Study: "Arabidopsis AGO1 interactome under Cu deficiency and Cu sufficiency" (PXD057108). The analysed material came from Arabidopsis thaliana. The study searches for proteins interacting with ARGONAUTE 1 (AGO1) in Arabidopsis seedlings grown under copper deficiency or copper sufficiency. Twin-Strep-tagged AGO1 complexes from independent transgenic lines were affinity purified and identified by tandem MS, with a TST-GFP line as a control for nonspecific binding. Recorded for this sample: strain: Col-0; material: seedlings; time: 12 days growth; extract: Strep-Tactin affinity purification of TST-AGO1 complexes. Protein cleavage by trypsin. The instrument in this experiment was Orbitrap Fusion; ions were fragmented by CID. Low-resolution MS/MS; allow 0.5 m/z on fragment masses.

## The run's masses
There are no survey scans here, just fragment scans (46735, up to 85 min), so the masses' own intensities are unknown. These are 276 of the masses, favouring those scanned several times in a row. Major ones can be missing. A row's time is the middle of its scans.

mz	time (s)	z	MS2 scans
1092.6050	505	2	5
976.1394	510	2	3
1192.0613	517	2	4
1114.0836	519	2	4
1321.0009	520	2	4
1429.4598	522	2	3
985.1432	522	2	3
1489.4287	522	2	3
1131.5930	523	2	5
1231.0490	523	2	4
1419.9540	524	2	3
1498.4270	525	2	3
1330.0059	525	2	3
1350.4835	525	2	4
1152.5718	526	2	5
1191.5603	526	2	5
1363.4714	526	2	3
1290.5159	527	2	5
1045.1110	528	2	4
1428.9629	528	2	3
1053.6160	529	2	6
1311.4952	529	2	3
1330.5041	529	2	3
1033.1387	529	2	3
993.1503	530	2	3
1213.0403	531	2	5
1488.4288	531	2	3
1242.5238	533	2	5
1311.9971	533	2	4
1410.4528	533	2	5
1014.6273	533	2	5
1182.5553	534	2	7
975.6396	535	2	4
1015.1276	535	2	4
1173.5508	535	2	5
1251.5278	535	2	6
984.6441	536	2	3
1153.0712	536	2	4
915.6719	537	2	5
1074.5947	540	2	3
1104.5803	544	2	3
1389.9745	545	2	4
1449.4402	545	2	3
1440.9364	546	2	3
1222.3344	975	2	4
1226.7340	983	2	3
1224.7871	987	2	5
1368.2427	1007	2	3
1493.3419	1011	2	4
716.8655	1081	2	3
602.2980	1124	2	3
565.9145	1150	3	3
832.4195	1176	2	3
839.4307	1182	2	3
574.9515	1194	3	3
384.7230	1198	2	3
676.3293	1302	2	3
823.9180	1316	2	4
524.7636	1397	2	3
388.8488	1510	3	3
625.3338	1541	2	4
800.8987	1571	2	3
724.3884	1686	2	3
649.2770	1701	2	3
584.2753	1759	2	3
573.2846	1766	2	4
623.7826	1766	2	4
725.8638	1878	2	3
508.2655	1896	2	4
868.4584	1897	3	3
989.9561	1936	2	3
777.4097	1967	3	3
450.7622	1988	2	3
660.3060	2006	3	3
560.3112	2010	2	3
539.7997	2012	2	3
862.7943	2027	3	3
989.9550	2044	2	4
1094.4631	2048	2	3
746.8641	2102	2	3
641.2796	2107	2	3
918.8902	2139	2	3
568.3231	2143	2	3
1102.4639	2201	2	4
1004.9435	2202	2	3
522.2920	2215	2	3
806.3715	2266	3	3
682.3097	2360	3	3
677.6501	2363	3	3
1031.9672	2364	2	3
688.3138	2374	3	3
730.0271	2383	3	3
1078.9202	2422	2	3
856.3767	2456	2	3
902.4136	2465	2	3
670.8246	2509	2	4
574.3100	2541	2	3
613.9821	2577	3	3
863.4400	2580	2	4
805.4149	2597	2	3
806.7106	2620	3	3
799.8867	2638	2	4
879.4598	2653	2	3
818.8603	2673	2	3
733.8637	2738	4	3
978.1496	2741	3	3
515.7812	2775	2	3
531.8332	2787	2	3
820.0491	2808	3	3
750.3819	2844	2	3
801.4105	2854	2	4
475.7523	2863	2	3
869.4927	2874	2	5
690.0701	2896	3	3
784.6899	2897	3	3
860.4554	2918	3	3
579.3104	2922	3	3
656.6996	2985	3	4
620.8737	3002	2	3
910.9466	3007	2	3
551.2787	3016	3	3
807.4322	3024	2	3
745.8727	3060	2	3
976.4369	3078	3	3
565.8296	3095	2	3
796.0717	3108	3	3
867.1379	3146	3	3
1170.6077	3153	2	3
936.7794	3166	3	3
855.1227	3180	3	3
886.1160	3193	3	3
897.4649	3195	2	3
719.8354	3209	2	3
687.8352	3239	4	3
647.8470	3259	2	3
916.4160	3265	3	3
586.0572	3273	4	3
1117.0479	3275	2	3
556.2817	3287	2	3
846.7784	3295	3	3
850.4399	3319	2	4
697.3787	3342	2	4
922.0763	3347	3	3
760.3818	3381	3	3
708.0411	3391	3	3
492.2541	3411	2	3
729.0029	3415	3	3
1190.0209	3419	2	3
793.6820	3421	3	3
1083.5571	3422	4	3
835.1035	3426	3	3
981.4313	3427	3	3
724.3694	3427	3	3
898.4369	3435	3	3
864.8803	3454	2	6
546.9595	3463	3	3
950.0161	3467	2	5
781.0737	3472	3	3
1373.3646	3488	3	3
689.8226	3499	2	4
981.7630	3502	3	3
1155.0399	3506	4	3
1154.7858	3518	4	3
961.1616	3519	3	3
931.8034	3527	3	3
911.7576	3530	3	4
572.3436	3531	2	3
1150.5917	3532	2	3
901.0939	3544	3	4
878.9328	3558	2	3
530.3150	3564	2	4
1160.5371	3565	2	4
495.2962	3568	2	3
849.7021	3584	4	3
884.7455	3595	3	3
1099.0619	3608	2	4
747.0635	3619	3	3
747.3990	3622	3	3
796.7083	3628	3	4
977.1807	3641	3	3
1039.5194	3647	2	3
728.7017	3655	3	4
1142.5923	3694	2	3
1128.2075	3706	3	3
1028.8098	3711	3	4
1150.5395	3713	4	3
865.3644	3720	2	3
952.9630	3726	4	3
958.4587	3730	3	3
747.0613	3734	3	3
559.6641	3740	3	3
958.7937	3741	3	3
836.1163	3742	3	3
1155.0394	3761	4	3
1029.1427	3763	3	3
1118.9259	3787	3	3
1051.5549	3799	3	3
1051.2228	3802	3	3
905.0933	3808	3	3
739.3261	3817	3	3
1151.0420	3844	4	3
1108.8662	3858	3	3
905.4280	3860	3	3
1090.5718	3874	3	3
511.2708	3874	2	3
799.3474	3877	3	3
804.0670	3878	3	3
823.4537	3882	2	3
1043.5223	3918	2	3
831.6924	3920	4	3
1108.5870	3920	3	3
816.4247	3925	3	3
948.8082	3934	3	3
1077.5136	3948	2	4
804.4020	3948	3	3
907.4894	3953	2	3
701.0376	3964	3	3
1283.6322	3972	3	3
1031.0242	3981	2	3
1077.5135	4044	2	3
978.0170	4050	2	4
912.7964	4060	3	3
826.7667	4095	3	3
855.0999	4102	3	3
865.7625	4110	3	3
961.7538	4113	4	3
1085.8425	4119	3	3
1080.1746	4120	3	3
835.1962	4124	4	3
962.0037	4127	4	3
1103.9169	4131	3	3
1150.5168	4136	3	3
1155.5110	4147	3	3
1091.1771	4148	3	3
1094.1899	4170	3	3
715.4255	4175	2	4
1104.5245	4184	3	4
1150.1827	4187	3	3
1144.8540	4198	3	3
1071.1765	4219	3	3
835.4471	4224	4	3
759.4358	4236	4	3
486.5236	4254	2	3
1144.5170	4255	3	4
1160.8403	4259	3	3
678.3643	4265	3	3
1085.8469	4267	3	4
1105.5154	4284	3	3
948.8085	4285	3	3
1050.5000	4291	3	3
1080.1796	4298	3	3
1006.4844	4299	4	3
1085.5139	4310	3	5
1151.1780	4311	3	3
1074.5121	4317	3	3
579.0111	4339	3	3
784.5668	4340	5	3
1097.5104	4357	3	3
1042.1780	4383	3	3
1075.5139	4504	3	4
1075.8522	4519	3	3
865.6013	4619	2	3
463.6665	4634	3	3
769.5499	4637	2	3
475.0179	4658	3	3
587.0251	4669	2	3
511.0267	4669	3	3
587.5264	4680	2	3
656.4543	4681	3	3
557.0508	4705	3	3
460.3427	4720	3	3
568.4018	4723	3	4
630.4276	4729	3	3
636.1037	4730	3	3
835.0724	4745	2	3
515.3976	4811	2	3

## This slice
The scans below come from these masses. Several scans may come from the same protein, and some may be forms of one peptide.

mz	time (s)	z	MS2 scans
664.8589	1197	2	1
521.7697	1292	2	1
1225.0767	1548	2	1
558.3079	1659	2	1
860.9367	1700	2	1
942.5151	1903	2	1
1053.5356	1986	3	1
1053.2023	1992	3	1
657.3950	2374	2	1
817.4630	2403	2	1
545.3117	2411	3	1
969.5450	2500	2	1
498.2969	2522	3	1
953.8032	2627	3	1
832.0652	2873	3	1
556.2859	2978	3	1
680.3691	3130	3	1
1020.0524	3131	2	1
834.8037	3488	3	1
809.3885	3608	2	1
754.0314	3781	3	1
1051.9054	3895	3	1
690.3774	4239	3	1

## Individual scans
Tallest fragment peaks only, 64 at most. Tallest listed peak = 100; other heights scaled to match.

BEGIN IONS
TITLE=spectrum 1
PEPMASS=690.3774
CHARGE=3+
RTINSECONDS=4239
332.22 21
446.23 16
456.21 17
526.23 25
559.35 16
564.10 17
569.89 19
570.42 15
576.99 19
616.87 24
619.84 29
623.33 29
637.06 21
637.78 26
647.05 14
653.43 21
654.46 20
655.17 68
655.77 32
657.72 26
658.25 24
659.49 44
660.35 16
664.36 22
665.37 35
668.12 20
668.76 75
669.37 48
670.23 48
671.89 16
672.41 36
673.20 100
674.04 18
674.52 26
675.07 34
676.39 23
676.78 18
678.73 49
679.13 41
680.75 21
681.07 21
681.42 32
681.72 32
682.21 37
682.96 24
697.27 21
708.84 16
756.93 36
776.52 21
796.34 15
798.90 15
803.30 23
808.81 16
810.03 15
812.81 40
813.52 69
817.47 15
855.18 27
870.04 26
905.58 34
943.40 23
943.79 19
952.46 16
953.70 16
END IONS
Best candidate: ALGDQLVVGVVSDEEIIANK
Match probability: 90%
From: Ethanolamine-phosphate cytidylyltransferase (PECT1, Q9ZVI9)
Ion assignments:
332.22  y3
526.23  b11++
559.35  y10++
569.89  b12++
697.27  b7
796.34  b8
812.81  b16++
952.46  b10

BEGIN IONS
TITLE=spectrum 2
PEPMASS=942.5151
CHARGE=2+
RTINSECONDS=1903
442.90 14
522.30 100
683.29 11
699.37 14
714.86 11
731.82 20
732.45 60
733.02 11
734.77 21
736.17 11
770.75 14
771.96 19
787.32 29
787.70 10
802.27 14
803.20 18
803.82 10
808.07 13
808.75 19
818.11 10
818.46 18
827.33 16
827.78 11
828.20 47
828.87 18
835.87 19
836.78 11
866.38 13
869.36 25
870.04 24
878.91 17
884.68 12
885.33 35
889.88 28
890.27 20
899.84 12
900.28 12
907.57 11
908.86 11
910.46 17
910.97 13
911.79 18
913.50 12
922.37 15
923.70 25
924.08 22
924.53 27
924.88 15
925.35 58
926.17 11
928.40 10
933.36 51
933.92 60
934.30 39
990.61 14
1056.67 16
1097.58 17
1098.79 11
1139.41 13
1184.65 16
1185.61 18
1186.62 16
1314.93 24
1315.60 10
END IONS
Best candidate: NVEKVEEIRSPQTINK
Match probability: 99%
From: Chorismate synthase (CBE1, Q56YR0)
Ion assignments:
699.37  b6
787.32  y7
828.20  b7
885.33  y15++
924.53  b8-NH3
933.92  parent-H2O++
1056.67  y9
1097.58  b9
1184.65  b10
1185.61  y10
1186.62  y10 13C
1314.93  y11

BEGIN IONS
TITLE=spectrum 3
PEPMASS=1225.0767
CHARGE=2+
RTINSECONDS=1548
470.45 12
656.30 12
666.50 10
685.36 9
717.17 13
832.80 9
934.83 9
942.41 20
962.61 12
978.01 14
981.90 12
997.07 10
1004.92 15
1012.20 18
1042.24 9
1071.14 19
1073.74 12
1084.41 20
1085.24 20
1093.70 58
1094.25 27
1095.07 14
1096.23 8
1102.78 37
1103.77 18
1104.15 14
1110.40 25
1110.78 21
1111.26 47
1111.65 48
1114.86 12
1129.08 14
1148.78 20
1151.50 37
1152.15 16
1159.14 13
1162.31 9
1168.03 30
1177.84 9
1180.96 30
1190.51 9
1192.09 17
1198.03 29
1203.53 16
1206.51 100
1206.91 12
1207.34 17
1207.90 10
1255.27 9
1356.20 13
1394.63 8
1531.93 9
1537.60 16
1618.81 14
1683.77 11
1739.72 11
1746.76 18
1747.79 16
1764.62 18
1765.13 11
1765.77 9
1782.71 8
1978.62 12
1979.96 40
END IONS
Best candidate: ESSSSSHSQHGEDRVATPVPEPK picked at isotope +1
Match probability: 90%
From: DUF1421 domain-containing protein (AN1_LOCUS19610, A0A654FTJ8)
Ion assignments:
470.45  y4
666.50  y6
942.41  y17++
1093.70  y10
1102.78  b21++
1111.65  b11
1151.50  b22++
1394.63  y13
1531.93  y14
1746.76  y16
1747.79  y16 13C
1764.62  b17-H2O
1782.71  b17

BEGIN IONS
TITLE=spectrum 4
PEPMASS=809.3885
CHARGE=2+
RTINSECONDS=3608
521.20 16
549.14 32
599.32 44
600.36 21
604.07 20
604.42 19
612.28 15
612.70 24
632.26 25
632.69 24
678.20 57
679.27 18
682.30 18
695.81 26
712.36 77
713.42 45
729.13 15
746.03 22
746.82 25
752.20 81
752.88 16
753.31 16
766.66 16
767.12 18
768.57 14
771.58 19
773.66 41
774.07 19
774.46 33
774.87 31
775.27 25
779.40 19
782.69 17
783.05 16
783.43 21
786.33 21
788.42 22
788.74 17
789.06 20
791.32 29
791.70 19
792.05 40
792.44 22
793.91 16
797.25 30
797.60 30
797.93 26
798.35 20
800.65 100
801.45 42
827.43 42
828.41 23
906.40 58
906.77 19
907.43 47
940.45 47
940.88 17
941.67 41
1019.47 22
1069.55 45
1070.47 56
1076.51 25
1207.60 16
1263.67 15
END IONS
Best candidate: (pyro)-QGSVGHELDLGFGYR
Match probability: 99%
From: Chorismate synthase (CBE1, Q56YR0)
Ion assignments:
521.20  a6
549.14  b6
599.32  y5
600.36  y5 13C
678.20  b7
679.27  b7 13C
712.36  y6
713.42  y6 13C
791.32  b8
800.65  parent-H2O++
827.43  y7
828.41  y7 13C
906.40  b9
940.45  y8
1019.47  b10
1069.55  y9
1076.51  b11
1263.67  y11

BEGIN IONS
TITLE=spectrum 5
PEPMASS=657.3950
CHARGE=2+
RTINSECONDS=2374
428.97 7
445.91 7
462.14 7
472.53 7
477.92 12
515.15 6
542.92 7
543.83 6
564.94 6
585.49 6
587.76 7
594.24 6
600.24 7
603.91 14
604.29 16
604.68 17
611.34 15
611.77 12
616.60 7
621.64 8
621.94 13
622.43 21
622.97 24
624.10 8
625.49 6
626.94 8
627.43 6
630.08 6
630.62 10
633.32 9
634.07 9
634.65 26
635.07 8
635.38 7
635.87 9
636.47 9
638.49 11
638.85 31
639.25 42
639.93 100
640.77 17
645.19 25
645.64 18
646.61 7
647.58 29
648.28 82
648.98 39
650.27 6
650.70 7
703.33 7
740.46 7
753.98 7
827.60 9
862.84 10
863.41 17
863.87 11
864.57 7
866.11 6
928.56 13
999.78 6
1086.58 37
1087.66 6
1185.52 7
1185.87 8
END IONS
Best candidate: KVSATSEPLLLR
Match probability: 99%
From: Uroporphyrinogen decarboxylase 2, chloroplastic (HEME2, O22886)
Ion assignments:
611.34  y5
648.28  parent-H2O++
703.33  b7
740.46  y6
827.60  y7
928.56  y8
1086.58  y10
1087.66  y10 13C
1185.87  y11

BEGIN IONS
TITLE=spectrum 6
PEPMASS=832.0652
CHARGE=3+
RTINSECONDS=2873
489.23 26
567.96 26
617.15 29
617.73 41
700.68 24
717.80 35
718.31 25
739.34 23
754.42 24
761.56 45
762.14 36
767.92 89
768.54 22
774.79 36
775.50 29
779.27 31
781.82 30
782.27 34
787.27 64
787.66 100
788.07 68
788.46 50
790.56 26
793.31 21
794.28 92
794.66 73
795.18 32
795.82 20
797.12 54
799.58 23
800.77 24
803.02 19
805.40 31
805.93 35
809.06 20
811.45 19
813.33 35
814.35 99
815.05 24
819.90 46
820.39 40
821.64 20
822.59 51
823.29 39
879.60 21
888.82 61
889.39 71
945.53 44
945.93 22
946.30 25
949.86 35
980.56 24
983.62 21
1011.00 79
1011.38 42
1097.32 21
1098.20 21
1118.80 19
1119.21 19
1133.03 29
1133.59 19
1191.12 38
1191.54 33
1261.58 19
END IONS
Best candidate: IGSSEMLIEGEDVRVSSTDANER
Match probability: 99%
From: Chorismate synthase (CBE1, Q56YR0)
Ion assignments:
489.23  y4
567.96  y10++
617.73  y11++
718.31  b7
739.34  y13++
767.92  y14++
775.50  y21+++ or y7-NH3
794.66  y22+++
799.58  b15-H2O++
889.39  y16++
945.53  y17++
1011.00  y18++
1119.21  y20++
1191.12  y22++
1261.58  b12

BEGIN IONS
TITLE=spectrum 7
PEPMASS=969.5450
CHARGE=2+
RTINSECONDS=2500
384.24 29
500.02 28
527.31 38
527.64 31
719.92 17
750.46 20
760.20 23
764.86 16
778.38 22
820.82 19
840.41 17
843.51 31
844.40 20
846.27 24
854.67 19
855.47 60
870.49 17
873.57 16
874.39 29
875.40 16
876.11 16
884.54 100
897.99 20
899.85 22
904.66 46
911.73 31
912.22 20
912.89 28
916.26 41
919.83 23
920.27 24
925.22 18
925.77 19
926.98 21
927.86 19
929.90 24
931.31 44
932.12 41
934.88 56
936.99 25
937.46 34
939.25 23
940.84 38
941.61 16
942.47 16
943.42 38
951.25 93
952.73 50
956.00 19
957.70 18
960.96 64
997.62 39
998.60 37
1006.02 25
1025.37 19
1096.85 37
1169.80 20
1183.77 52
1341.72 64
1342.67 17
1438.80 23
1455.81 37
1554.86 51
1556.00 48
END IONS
Best candidate: GINVVNGTSVNNGGKPLGIK
Match probability: 99%
From: Chorismate synthase (CBE1, Q56YR0)
Ion assignments:
384.24  b4
527.31  y5
884.54  y18++
960.96  parent-H2O++
997.62  y10
1096.85  y11
1169.80  b12
1183.77  y12
1341.72  y14
1342.67  y14 13C
1438.80  y15-NH3
1455.81  y15
1554.86  y16
1556.00  y16 13C

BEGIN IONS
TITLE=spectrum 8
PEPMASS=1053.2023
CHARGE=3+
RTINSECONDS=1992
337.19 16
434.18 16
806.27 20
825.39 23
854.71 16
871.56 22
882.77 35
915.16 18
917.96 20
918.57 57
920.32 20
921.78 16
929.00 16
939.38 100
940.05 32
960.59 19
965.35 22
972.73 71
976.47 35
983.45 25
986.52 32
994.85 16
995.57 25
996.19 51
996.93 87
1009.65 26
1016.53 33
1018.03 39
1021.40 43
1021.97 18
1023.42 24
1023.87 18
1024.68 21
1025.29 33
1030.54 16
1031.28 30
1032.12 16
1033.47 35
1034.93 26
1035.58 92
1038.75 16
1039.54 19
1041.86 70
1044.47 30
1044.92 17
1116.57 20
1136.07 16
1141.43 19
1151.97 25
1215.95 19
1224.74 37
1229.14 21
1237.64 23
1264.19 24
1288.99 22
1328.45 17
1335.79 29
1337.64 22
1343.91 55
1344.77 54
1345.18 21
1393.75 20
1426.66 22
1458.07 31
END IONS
Best candidate: LQLVQKESSSSSHSQHGEDRVATPVPEPK
Match probability: 90%
From: DUF1421 domain-containing protein (AN1_LOCUS19610, A0A654FTJ8)
Ion assignments:
337.19  b3-H2O
882.77  b16++
995.57  b9-H2O
1033.47  b19++
1116.57  y21++
1224.74  y23++
1237.64  b23-H2O++
1288.99  y24++
1335.79  b25-H2O++
1337.64  y12
1458.07  b27++

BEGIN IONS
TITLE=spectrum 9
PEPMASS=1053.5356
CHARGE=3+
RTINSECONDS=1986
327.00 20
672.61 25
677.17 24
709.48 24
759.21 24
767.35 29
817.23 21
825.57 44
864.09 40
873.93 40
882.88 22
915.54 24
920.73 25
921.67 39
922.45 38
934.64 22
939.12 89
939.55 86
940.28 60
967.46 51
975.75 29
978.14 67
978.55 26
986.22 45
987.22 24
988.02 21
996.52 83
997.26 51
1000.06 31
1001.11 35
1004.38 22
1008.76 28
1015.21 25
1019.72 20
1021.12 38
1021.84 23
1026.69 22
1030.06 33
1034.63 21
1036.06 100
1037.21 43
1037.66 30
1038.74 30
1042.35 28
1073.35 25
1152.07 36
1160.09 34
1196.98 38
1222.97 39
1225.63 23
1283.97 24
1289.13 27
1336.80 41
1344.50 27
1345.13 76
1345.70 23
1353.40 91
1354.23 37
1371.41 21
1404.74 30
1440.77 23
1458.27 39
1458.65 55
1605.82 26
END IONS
Best candidate: LQ(deam)LVQKESSSSSHSQHGEDRVATPVPEPK
Match probability: 10%
Also possible: LQLVQKESSSSSHSQ(deam)HGEDRVATPVPEPK (10%); LQLVQKESSSSSHSQHGEDRVATPVPEPK picked at isotope +1 (5%); LQLVQ(deam)KESSSSSHSQHGEDRVATPVPEPK (5%); something unlisted (70%)
From: DUF1421 domain-containing protein (AN1_LOCUS19610, A0A654FTJ8), if the peptide is right
Ion assignments, taking the likeliest candidate:
767.35  y7
864.09  b24+++
873.93  y16++
882.88  b16++
986.22  y18++
996.52  b9-H2O
1073.35  y20++
1160.09  y22++
1196.98  b22++
1345.13  b25++
1458.27  b27++

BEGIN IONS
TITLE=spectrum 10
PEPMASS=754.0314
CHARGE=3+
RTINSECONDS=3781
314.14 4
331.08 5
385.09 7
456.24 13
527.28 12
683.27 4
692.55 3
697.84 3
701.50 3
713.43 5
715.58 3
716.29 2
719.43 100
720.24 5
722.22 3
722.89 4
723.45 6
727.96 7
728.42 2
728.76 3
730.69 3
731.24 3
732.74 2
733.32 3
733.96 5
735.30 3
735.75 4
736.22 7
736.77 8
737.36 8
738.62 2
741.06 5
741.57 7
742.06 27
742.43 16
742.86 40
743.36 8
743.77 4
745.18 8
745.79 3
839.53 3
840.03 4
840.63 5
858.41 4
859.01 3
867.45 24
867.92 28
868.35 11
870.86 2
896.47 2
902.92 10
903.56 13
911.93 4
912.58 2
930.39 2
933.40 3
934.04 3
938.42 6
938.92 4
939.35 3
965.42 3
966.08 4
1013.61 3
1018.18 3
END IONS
Best candidate: (ac)-AEAAAAGDGAVFGEGDSAAVVASPK
Match probability: 40%
Also possible: something unlisted (60%)
From: ADP,ATP carrier protein 1, chloroplastic (AATP1, Q39002), if the peptide is right
Ion assignments:
331.08  y3
456.24  b5
527.28  b6
742.86  y8
867.92  y19++
902.92  y20++

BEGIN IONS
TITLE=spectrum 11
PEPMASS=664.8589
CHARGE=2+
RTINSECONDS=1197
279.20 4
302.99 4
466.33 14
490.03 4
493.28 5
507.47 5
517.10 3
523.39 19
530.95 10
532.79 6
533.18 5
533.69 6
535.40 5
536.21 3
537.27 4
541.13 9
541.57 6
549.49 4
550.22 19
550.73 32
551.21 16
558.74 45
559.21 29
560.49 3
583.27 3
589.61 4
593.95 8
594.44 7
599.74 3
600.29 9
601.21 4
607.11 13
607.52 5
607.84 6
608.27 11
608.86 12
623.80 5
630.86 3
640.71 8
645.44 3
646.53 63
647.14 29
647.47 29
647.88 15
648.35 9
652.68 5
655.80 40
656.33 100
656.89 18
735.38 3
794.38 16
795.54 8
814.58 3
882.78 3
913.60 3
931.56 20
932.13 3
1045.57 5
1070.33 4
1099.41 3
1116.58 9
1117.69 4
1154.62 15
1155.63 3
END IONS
Best candidate: IVANHEAYQKR
Match probability: 99%
From: Ethanolamine-phosphate cytidylyltransferase (PECT1, Q9ZVI9)
Ion assignments:
466.33  y7++
523.39  y8++
535.40  b5
558.74  y9++
594.44  y4
646.53  b6-H2O
656.33  parent-H2O++
735.38  b7
794.38  y6
795.54  y6 13C
913.60  y7-H2O
931.56  y7
1045.57  y8
1116.58  y9
1117.69  y9 13C
1154.62  b10
1155.63  b10 13C

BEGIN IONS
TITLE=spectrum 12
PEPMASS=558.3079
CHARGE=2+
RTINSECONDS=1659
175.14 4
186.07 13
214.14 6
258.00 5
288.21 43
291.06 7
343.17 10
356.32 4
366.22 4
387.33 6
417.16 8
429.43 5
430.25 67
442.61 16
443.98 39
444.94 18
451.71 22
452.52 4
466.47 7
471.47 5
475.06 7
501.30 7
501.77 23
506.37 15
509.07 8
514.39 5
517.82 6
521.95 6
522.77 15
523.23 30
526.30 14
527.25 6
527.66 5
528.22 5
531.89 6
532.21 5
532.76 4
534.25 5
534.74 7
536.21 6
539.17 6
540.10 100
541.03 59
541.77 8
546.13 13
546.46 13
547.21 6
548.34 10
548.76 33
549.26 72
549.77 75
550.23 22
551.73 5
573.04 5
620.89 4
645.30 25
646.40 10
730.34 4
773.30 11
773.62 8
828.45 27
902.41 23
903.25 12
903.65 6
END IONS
Relative to scan 2, this peptide measures about 768.41 Da lighter. Shared peaks include scan 2's b7. Shifted by that mass, divided by the ion's charge: scan 2's y9 to 288.21 (y2 here), y10 to 417.16 (y3 here), y11 to 546.13 (y4 here), y15++ to 501.30 (y8++ here).
Best candidate: NVEKVEEIR
Match probability: 99%
From: Chorismate synthase (CBE1, Q56YR0)
Ion assignments:
175.14  y1
186.07  a2
214.14  b2
288.21  y2
343.17  b3
387.33  y6++
417.16  y3
451.71  y7++
501.30  y8++
546.13  y4
549.26  parent-H2O++
645.30  y5
646.40  y5 13C
773.30  y6
828.45  b7
902.41  y7
903.25  y7 13C

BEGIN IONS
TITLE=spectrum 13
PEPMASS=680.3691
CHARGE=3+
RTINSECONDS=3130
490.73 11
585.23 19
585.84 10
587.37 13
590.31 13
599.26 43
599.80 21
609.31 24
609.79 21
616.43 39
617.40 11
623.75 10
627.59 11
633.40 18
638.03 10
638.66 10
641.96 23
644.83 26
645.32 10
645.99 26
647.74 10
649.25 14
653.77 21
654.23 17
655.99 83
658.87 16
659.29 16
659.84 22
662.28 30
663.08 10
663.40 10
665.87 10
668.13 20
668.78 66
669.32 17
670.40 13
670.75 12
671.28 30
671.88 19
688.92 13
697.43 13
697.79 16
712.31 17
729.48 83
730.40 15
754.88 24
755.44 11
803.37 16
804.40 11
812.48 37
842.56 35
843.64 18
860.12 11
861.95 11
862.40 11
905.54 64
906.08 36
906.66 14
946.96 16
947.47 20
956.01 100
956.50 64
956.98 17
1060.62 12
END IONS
Best candidate: KTSVDDQASQHLLSLLQR
Match probability: 99%
From: Chorismate synthase (CBE1, Q56YR0)
Ion assignments:
599.26  b11++
616.43  y5
617.40  y5 13C
633.40  y11++
655.99  b12++
697.43  y12++
729.48  y6
730.40  y6 13C
754.88  y13++
812.48  y14++ or b15++
842.56  y7
843.64  y7 13C
861.95  y15++
905.54  y16++
956.01  y17++
1060.62  b10

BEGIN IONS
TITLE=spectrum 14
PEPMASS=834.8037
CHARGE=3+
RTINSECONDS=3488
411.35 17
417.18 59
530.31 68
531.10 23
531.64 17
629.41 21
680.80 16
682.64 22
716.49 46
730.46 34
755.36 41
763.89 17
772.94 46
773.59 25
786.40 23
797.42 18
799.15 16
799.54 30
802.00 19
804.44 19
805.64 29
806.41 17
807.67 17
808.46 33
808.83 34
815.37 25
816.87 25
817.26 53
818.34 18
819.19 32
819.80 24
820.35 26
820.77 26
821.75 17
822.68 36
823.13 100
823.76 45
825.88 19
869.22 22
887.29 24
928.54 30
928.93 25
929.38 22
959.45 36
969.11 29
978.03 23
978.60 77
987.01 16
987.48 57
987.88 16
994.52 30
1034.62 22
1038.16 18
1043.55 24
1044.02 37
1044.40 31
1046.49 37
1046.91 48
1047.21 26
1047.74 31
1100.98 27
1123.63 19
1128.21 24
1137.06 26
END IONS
Best candidate: ALLLPVTKDQSTLQYTTVINQR
Match probability: 90%
From: a variant or close relative of hypothetical protein (AT9943_LOCUS201, A0A7G2DQB0)
Ion assignments:
411.35  b4
417.18  y3
530.31  y4
629.41  y5
730.46  y6
755.36  b14++
773.59  y20+++
887.29  b16++
987.48  b18++
994.52  y8
1044.02  b19++
1046.91  y18++
1100.98  b20++

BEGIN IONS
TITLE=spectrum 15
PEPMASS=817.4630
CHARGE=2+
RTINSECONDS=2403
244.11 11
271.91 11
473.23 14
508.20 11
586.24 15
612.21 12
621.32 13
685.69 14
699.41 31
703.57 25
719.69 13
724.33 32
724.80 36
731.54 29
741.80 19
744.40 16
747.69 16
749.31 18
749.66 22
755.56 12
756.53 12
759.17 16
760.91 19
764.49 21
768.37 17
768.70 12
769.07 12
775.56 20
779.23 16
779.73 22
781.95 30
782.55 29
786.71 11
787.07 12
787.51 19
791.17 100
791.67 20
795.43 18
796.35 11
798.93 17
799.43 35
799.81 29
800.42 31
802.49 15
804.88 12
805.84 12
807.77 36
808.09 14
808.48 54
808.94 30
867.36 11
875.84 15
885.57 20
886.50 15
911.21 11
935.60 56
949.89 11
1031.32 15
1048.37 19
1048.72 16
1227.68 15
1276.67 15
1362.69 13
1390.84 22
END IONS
Best candidate: TAGKDLIADKLTYPK
Match probability: 99%
From: Heterodimeric geranylgeranyl pyrophosphate synthase large subunit 1, chloroplastic (GGPPS1, P34802) (or a close relative)
Ion assignments:
244.11  y2
473.23  b5
508.20  y4
586.24  b6
621.32  y5
699.41  b7
731.54  y6-H2O or y13++
749.66  y6
808.48  parent-H2O++
885.57  b9
886.50  b9 13C
935.60  y8
1048.72  y9
1227.68  b12
1276.67  y11
1390.84  b13

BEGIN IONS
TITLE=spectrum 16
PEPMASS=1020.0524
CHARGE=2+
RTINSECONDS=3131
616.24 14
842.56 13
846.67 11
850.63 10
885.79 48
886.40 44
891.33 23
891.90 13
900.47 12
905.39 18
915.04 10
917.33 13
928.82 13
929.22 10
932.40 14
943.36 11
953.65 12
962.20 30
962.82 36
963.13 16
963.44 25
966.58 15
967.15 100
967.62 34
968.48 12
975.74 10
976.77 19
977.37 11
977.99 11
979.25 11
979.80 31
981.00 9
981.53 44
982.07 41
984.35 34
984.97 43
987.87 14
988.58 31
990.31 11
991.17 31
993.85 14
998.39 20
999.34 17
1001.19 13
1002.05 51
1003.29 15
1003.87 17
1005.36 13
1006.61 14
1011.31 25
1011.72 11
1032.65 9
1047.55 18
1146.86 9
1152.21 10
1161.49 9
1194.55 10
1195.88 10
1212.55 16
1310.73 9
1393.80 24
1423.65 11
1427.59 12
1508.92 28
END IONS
Best candidate: KTSVDDQASQHLLSLLQR
Match probability: 90%
From: Chorismate synthase (CBE1, Q56YR0)
Ion assignments:
842.56  y7
932.40  b9
979.80  y8
981.00  y8 13C
1011.31  parent-H2O++
1310.73  b12
1393.80  y12
1423.65  b13
1508.92  y13

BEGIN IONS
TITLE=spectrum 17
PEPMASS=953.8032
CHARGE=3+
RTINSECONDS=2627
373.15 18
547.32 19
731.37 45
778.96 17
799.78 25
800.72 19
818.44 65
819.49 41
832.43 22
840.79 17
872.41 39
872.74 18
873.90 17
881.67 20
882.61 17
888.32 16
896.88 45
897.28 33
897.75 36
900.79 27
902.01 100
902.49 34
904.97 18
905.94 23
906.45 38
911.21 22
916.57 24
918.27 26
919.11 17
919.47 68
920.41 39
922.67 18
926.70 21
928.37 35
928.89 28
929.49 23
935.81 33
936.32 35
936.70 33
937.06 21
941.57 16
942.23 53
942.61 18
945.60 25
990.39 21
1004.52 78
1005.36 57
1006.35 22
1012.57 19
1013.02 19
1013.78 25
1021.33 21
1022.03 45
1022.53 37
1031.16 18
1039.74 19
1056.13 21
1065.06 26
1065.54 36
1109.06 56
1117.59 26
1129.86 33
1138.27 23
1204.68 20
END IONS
Best candidate: ASSVKIPVVSQDESGNGSLGESPSSSPEK
Match probability: 90%
From: ADP,ATP carrier protein 1, chloroplastic (AATP1, Q39002)
Ion assignments:
373.15  y3
547.32  y5
731.37  y7
818.44  y8
819.49  y8 13C
872.41  y26+++ or b18++
881.67  b9
928.37  b19++
990.39  y20++
1004.52  y10
1005.36  y10 13C
1012.57  b21-H2O++
1039.74  y21++
1056.13  b22-H2O++
1065.06  b22++
1117.59  y11
1204.68  y12

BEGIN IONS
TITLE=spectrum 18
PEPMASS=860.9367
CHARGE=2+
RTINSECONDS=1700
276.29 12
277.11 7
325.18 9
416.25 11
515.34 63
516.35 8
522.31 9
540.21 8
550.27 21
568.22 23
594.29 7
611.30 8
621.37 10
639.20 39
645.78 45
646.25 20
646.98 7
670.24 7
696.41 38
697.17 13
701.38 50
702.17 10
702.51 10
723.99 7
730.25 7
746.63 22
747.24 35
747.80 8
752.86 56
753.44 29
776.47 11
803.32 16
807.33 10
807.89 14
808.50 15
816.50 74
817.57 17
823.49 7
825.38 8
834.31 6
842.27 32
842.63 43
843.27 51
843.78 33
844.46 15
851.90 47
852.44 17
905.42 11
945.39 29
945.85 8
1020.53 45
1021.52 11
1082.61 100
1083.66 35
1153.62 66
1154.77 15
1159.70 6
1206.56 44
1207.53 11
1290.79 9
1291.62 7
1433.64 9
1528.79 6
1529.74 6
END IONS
Best candidate: SELTHAHEDADVKLR
Match probability: 99%
From: DUF1421 domain-containing protein (AN1_LOCUS19610, A0A654FTJ8)
Ion assignments:
416.25  y3
515.34  y4
516.35  y4 13C
540.21  a5
550.27  b5-H2O
568.22  b5
611.30  a6
621.37  b6-H2O
639.20  b6
645.78  y11++
696.41  y12++
701.38  y6
752.86  y13++
776.47  b7
808.50  y14-H2O++
816.50  y7
851.90  parent-H2O++
905.42  b8
945.39  y8
1020.53  b9
1021.52  b9 13C
1082.61  y9
1083.66  y9 13C
1153.62  y10
1154.77  y10 13C
1206.56  b11
1207.53  b11 13C
1290.79  y11
1291.62  y11 13C
1433.64  b13
1528.79  b14-H2O

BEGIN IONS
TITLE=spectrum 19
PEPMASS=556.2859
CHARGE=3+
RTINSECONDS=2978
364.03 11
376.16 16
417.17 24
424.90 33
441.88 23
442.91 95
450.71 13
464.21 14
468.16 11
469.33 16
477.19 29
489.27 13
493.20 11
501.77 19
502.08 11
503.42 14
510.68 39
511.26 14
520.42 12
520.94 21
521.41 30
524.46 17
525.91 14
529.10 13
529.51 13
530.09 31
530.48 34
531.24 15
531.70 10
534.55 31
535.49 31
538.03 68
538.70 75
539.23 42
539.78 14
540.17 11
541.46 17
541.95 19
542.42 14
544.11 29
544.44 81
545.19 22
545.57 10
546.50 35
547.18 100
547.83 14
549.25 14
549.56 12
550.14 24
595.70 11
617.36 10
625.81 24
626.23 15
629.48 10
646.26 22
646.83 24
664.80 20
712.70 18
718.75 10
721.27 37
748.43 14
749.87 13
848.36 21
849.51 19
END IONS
Against scan 14, the neutral mass is about 835.55 Da lighter. The peaks in common include scan 14's y3, y4 and y5. Shifted by that mass, divided by the ion's charge: that scan's b16++ to 469.33 (b8++ here), b19++ to 625.81 (b11++ here).
Best candidate: DQSTLQYTTVINQR
Match probability: 90%
From: a variant or close relative of hypothetical protein (AT9943_LOCUS201, A0A7G2DQB0)
Ion assignments:
417.17  y3
469.33  b8++
510.68  b9-H2O++
530.48  y4
625.81  b11++
629.48  y5

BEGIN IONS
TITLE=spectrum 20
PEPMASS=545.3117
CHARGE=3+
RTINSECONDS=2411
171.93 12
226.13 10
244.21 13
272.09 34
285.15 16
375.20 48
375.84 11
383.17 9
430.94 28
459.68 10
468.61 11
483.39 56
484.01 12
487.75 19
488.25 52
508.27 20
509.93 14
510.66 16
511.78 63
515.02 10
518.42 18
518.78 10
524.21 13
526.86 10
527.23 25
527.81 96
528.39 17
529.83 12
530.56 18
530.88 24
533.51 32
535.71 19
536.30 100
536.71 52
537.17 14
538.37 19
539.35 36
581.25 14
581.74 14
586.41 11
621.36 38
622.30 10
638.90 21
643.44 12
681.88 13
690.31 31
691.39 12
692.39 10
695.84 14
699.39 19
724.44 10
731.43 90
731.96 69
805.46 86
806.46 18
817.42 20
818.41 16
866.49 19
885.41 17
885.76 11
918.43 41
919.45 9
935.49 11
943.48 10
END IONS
Same neutral mass as scan 15, in a different charge state and at about the same time. Recurring here: scan 15's b6, b7, b9, y2, y4, y5 and y8.
Best candidate: TAGKDLIADKLTYPK
Match probability: 99%
From: Heterodimeric geranylgeranyl pyrophosphate synthase large subunit 1, chloroplastic (GGPPS1, P34802) (or a close relative)
Ion assignments:
226.13  y2-H2O
244.21  y2
375.20  y6++
468.61  y8++
488.25  y13+++
508.27  y4
511.78  y14+++
539.35  parent-H2O+++
581.25  y10++
586.41  b6
621.36  y5
622.30  y5 13C
638.90  y11++
695.84  b13++
699.39  b7
731.43  y13++
885.41  b9
935.49  y8

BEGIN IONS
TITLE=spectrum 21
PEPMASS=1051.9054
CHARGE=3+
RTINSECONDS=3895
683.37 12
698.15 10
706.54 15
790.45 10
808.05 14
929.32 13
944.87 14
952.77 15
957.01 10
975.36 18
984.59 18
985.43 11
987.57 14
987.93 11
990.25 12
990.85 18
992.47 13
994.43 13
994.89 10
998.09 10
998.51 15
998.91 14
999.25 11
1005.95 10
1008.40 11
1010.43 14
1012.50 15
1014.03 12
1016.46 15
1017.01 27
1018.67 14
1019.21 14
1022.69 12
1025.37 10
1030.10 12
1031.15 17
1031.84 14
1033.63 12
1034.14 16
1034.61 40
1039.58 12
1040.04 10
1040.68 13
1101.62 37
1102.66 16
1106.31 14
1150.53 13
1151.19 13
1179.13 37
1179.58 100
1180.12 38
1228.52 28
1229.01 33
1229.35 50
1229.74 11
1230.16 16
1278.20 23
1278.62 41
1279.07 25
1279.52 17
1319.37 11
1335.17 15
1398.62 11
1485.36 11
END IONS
Best candidate: ALGDQLVVGVVSDEEIIAN(deam)KGPPVTPLHER
Match probability: 75%
Also possible: ALGDQLVVGVVSDEEIIANKGPPVTPLHER picked at isotope +1 (15%)
Deamidation and a 13C precursor both add about 1 Da.
From: Ethanolamine-phosphate cytidylyltransferase (PECT1, Q9ZVI9)
Ion assignments, taking the likeliest candidate:
1033.63  b11-H2O
1034.61  b11-NH3
1101.62  y20++
1151.19  y21++
1179.58  y22++
1229.35  y23++
1278.62  y24++
1335.17  y25++
1485.36  y28++

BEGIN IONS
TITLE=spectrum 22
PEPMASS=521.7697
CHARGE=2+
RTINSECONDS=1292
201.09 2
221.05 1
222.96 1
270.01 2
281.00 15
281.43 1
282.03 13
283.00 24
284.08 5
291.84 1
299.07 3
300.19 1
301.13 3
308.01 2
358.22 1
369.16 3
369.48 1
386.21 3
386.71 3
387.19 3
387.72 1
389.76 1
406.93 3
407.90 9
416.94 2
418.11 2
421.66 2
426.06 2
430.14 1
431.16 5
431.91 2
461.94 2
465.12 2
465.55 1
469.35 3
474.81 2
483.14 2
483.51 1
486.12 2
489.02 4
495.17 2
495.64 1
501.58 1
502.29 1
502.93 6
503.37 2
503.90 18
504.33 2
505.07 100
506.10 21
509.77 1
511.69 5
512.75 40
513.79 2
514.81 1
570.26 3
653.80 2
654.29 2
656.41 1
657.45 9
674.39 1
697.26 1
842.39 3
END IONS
Best candidate: LSGQSSGGPPR
Match probability: 99%
From: DUF1421 domain-containing protein (AN1_LOCUS19610, A0A654FTJ8)
Ion assignments:
386.21  b4
421.66  y9++
512.75  parent-H2O++
570.26  y6
657.45  y7
842.39  y9

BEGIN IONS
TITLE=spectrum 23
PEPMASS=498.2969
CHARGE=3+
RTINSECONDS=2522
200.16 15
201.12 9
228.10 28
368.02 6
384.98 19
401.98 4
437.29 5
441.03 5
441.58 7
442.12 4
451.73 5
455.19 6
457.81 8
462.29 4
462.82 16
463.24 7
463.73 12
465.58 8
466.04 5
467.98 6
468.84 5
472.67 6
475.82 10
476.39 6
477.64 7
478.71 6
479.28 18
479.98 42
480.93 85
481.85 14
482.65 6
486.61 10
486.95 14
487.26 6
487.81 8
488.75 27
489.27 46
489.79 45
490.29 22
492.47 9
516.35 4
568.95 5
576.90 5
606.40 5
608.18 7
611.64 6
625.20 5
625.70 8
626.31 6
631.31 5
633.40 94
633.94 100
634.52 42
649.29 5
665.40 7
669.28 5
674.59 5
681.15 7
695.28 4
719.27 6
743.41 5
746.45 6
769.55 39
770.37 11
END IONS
Best candidate: no reliable match

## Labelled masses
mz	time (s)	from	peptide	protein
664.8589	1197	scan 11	IVANHEAYQKR	PECT1
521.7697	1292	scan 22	LSGQSSGGPPR	DUF1421 domain-containing protein (A0A654FTJ8)
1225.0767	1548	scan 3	ESSSSSHSQHGEDRVATPVPEPK picked at isotope +1	DUF1421 domain-containing protein (A0A654FTJ8)
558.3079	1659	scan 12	NVEKVEEIR	CBE1
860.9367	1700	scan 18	SELTHAHEDADVKLR	DUF1421 domain-containing protein (A0A654FTJ8)
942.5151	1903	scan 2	NVEKVEEIRSPQTINK	CBE1
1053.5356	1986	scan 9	LQ(deam)LVQKESSSSSHSQHGEDRVATPVPEPK (only a guess)	DUF1421 domain-containing protein (A0A654FTJ8), if the peptide is right
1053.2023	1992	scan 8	LQLVQKESSSSSHSQHGEDRVATPVPEPK	DUF1421 domain-containing protein (A0A654FTJ8)
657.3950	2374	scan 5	KVSATSEPLLLR	HEME2
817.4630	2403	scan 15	TAGKDLIADKLTYPK	GGPPS1 (or a close relative)
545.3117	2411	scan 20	TAGKDLIADKLTYPK	GGPPS1 (or a close relative)
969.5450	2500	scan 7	GINVVNGTSVNNGGKPLGIK	CBE1
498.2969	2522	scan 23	not assigned	-
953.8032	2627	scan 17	ASSVKIPVVSQDESGNGSLGESPSSSPEK	AATP1
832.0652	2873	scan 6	IGSSEMLIEGEDVRVSSTDANER	CBE1
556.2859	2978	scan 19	DQSTLQYTTVINQR	a variant or close relative of hypothetical protein (A0A7G2DQB0)
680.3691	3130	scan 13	KTSVDDQASQHLLSLLQR	CBE1
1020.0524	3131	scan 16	KTSVDDQASQHLLSLLQR	CBE1
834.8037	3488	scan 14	ALLLPVTKDQSTLQYTTVINQR	a variant or close relative of hypothetical protein (A0A7G2DQB0)
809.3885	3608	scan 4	(pyro)-QGSVGHELDLGFGYR	CBE1
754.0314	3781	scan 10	(ac)-AEAAAAGDGAVFGEGDSAAVVASPK (only a guess)	AATP1, if the peptide is right
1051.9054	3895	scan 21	ALGDQLVVGVVSDEEIIAN(deam)KGPPVTPLHER (uncertain)	PECT1
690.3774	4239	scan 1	ALGDQLVVGVVSDEEIIANK	PECT1

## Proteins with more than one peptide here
- Scans 1, 11 and 21: 3 peptides of Ethanolamine-phosphate cytidylyltransferase (PECT1, Q9ZVI9). These scans cover residues 79-108 and 390-400 of its 421 residues.
- Scans 2, 4, 6, 7, 12, 13 and 16: 6 peptides of Chorismate synthase (CBE1, Q56YR0). These scans cover residues 338-380, 464-479, 601-618 and 977-991 of its 991 residues.
- Scans 3, 8, 18 and 22: 4 peptides of DUF1421 domain-containing protein (AN1_LOCUS19610, A0A654FTJ8). These scans cover residues 126-140, 172-200 and 483-493 of its 495 residues. Scan 9 may belong here too.
- Scans 14 and 19: 2 peptides of hypothetical protein (AT9943_LOCUS201, A0A7G2DQB0) or of its close relatives.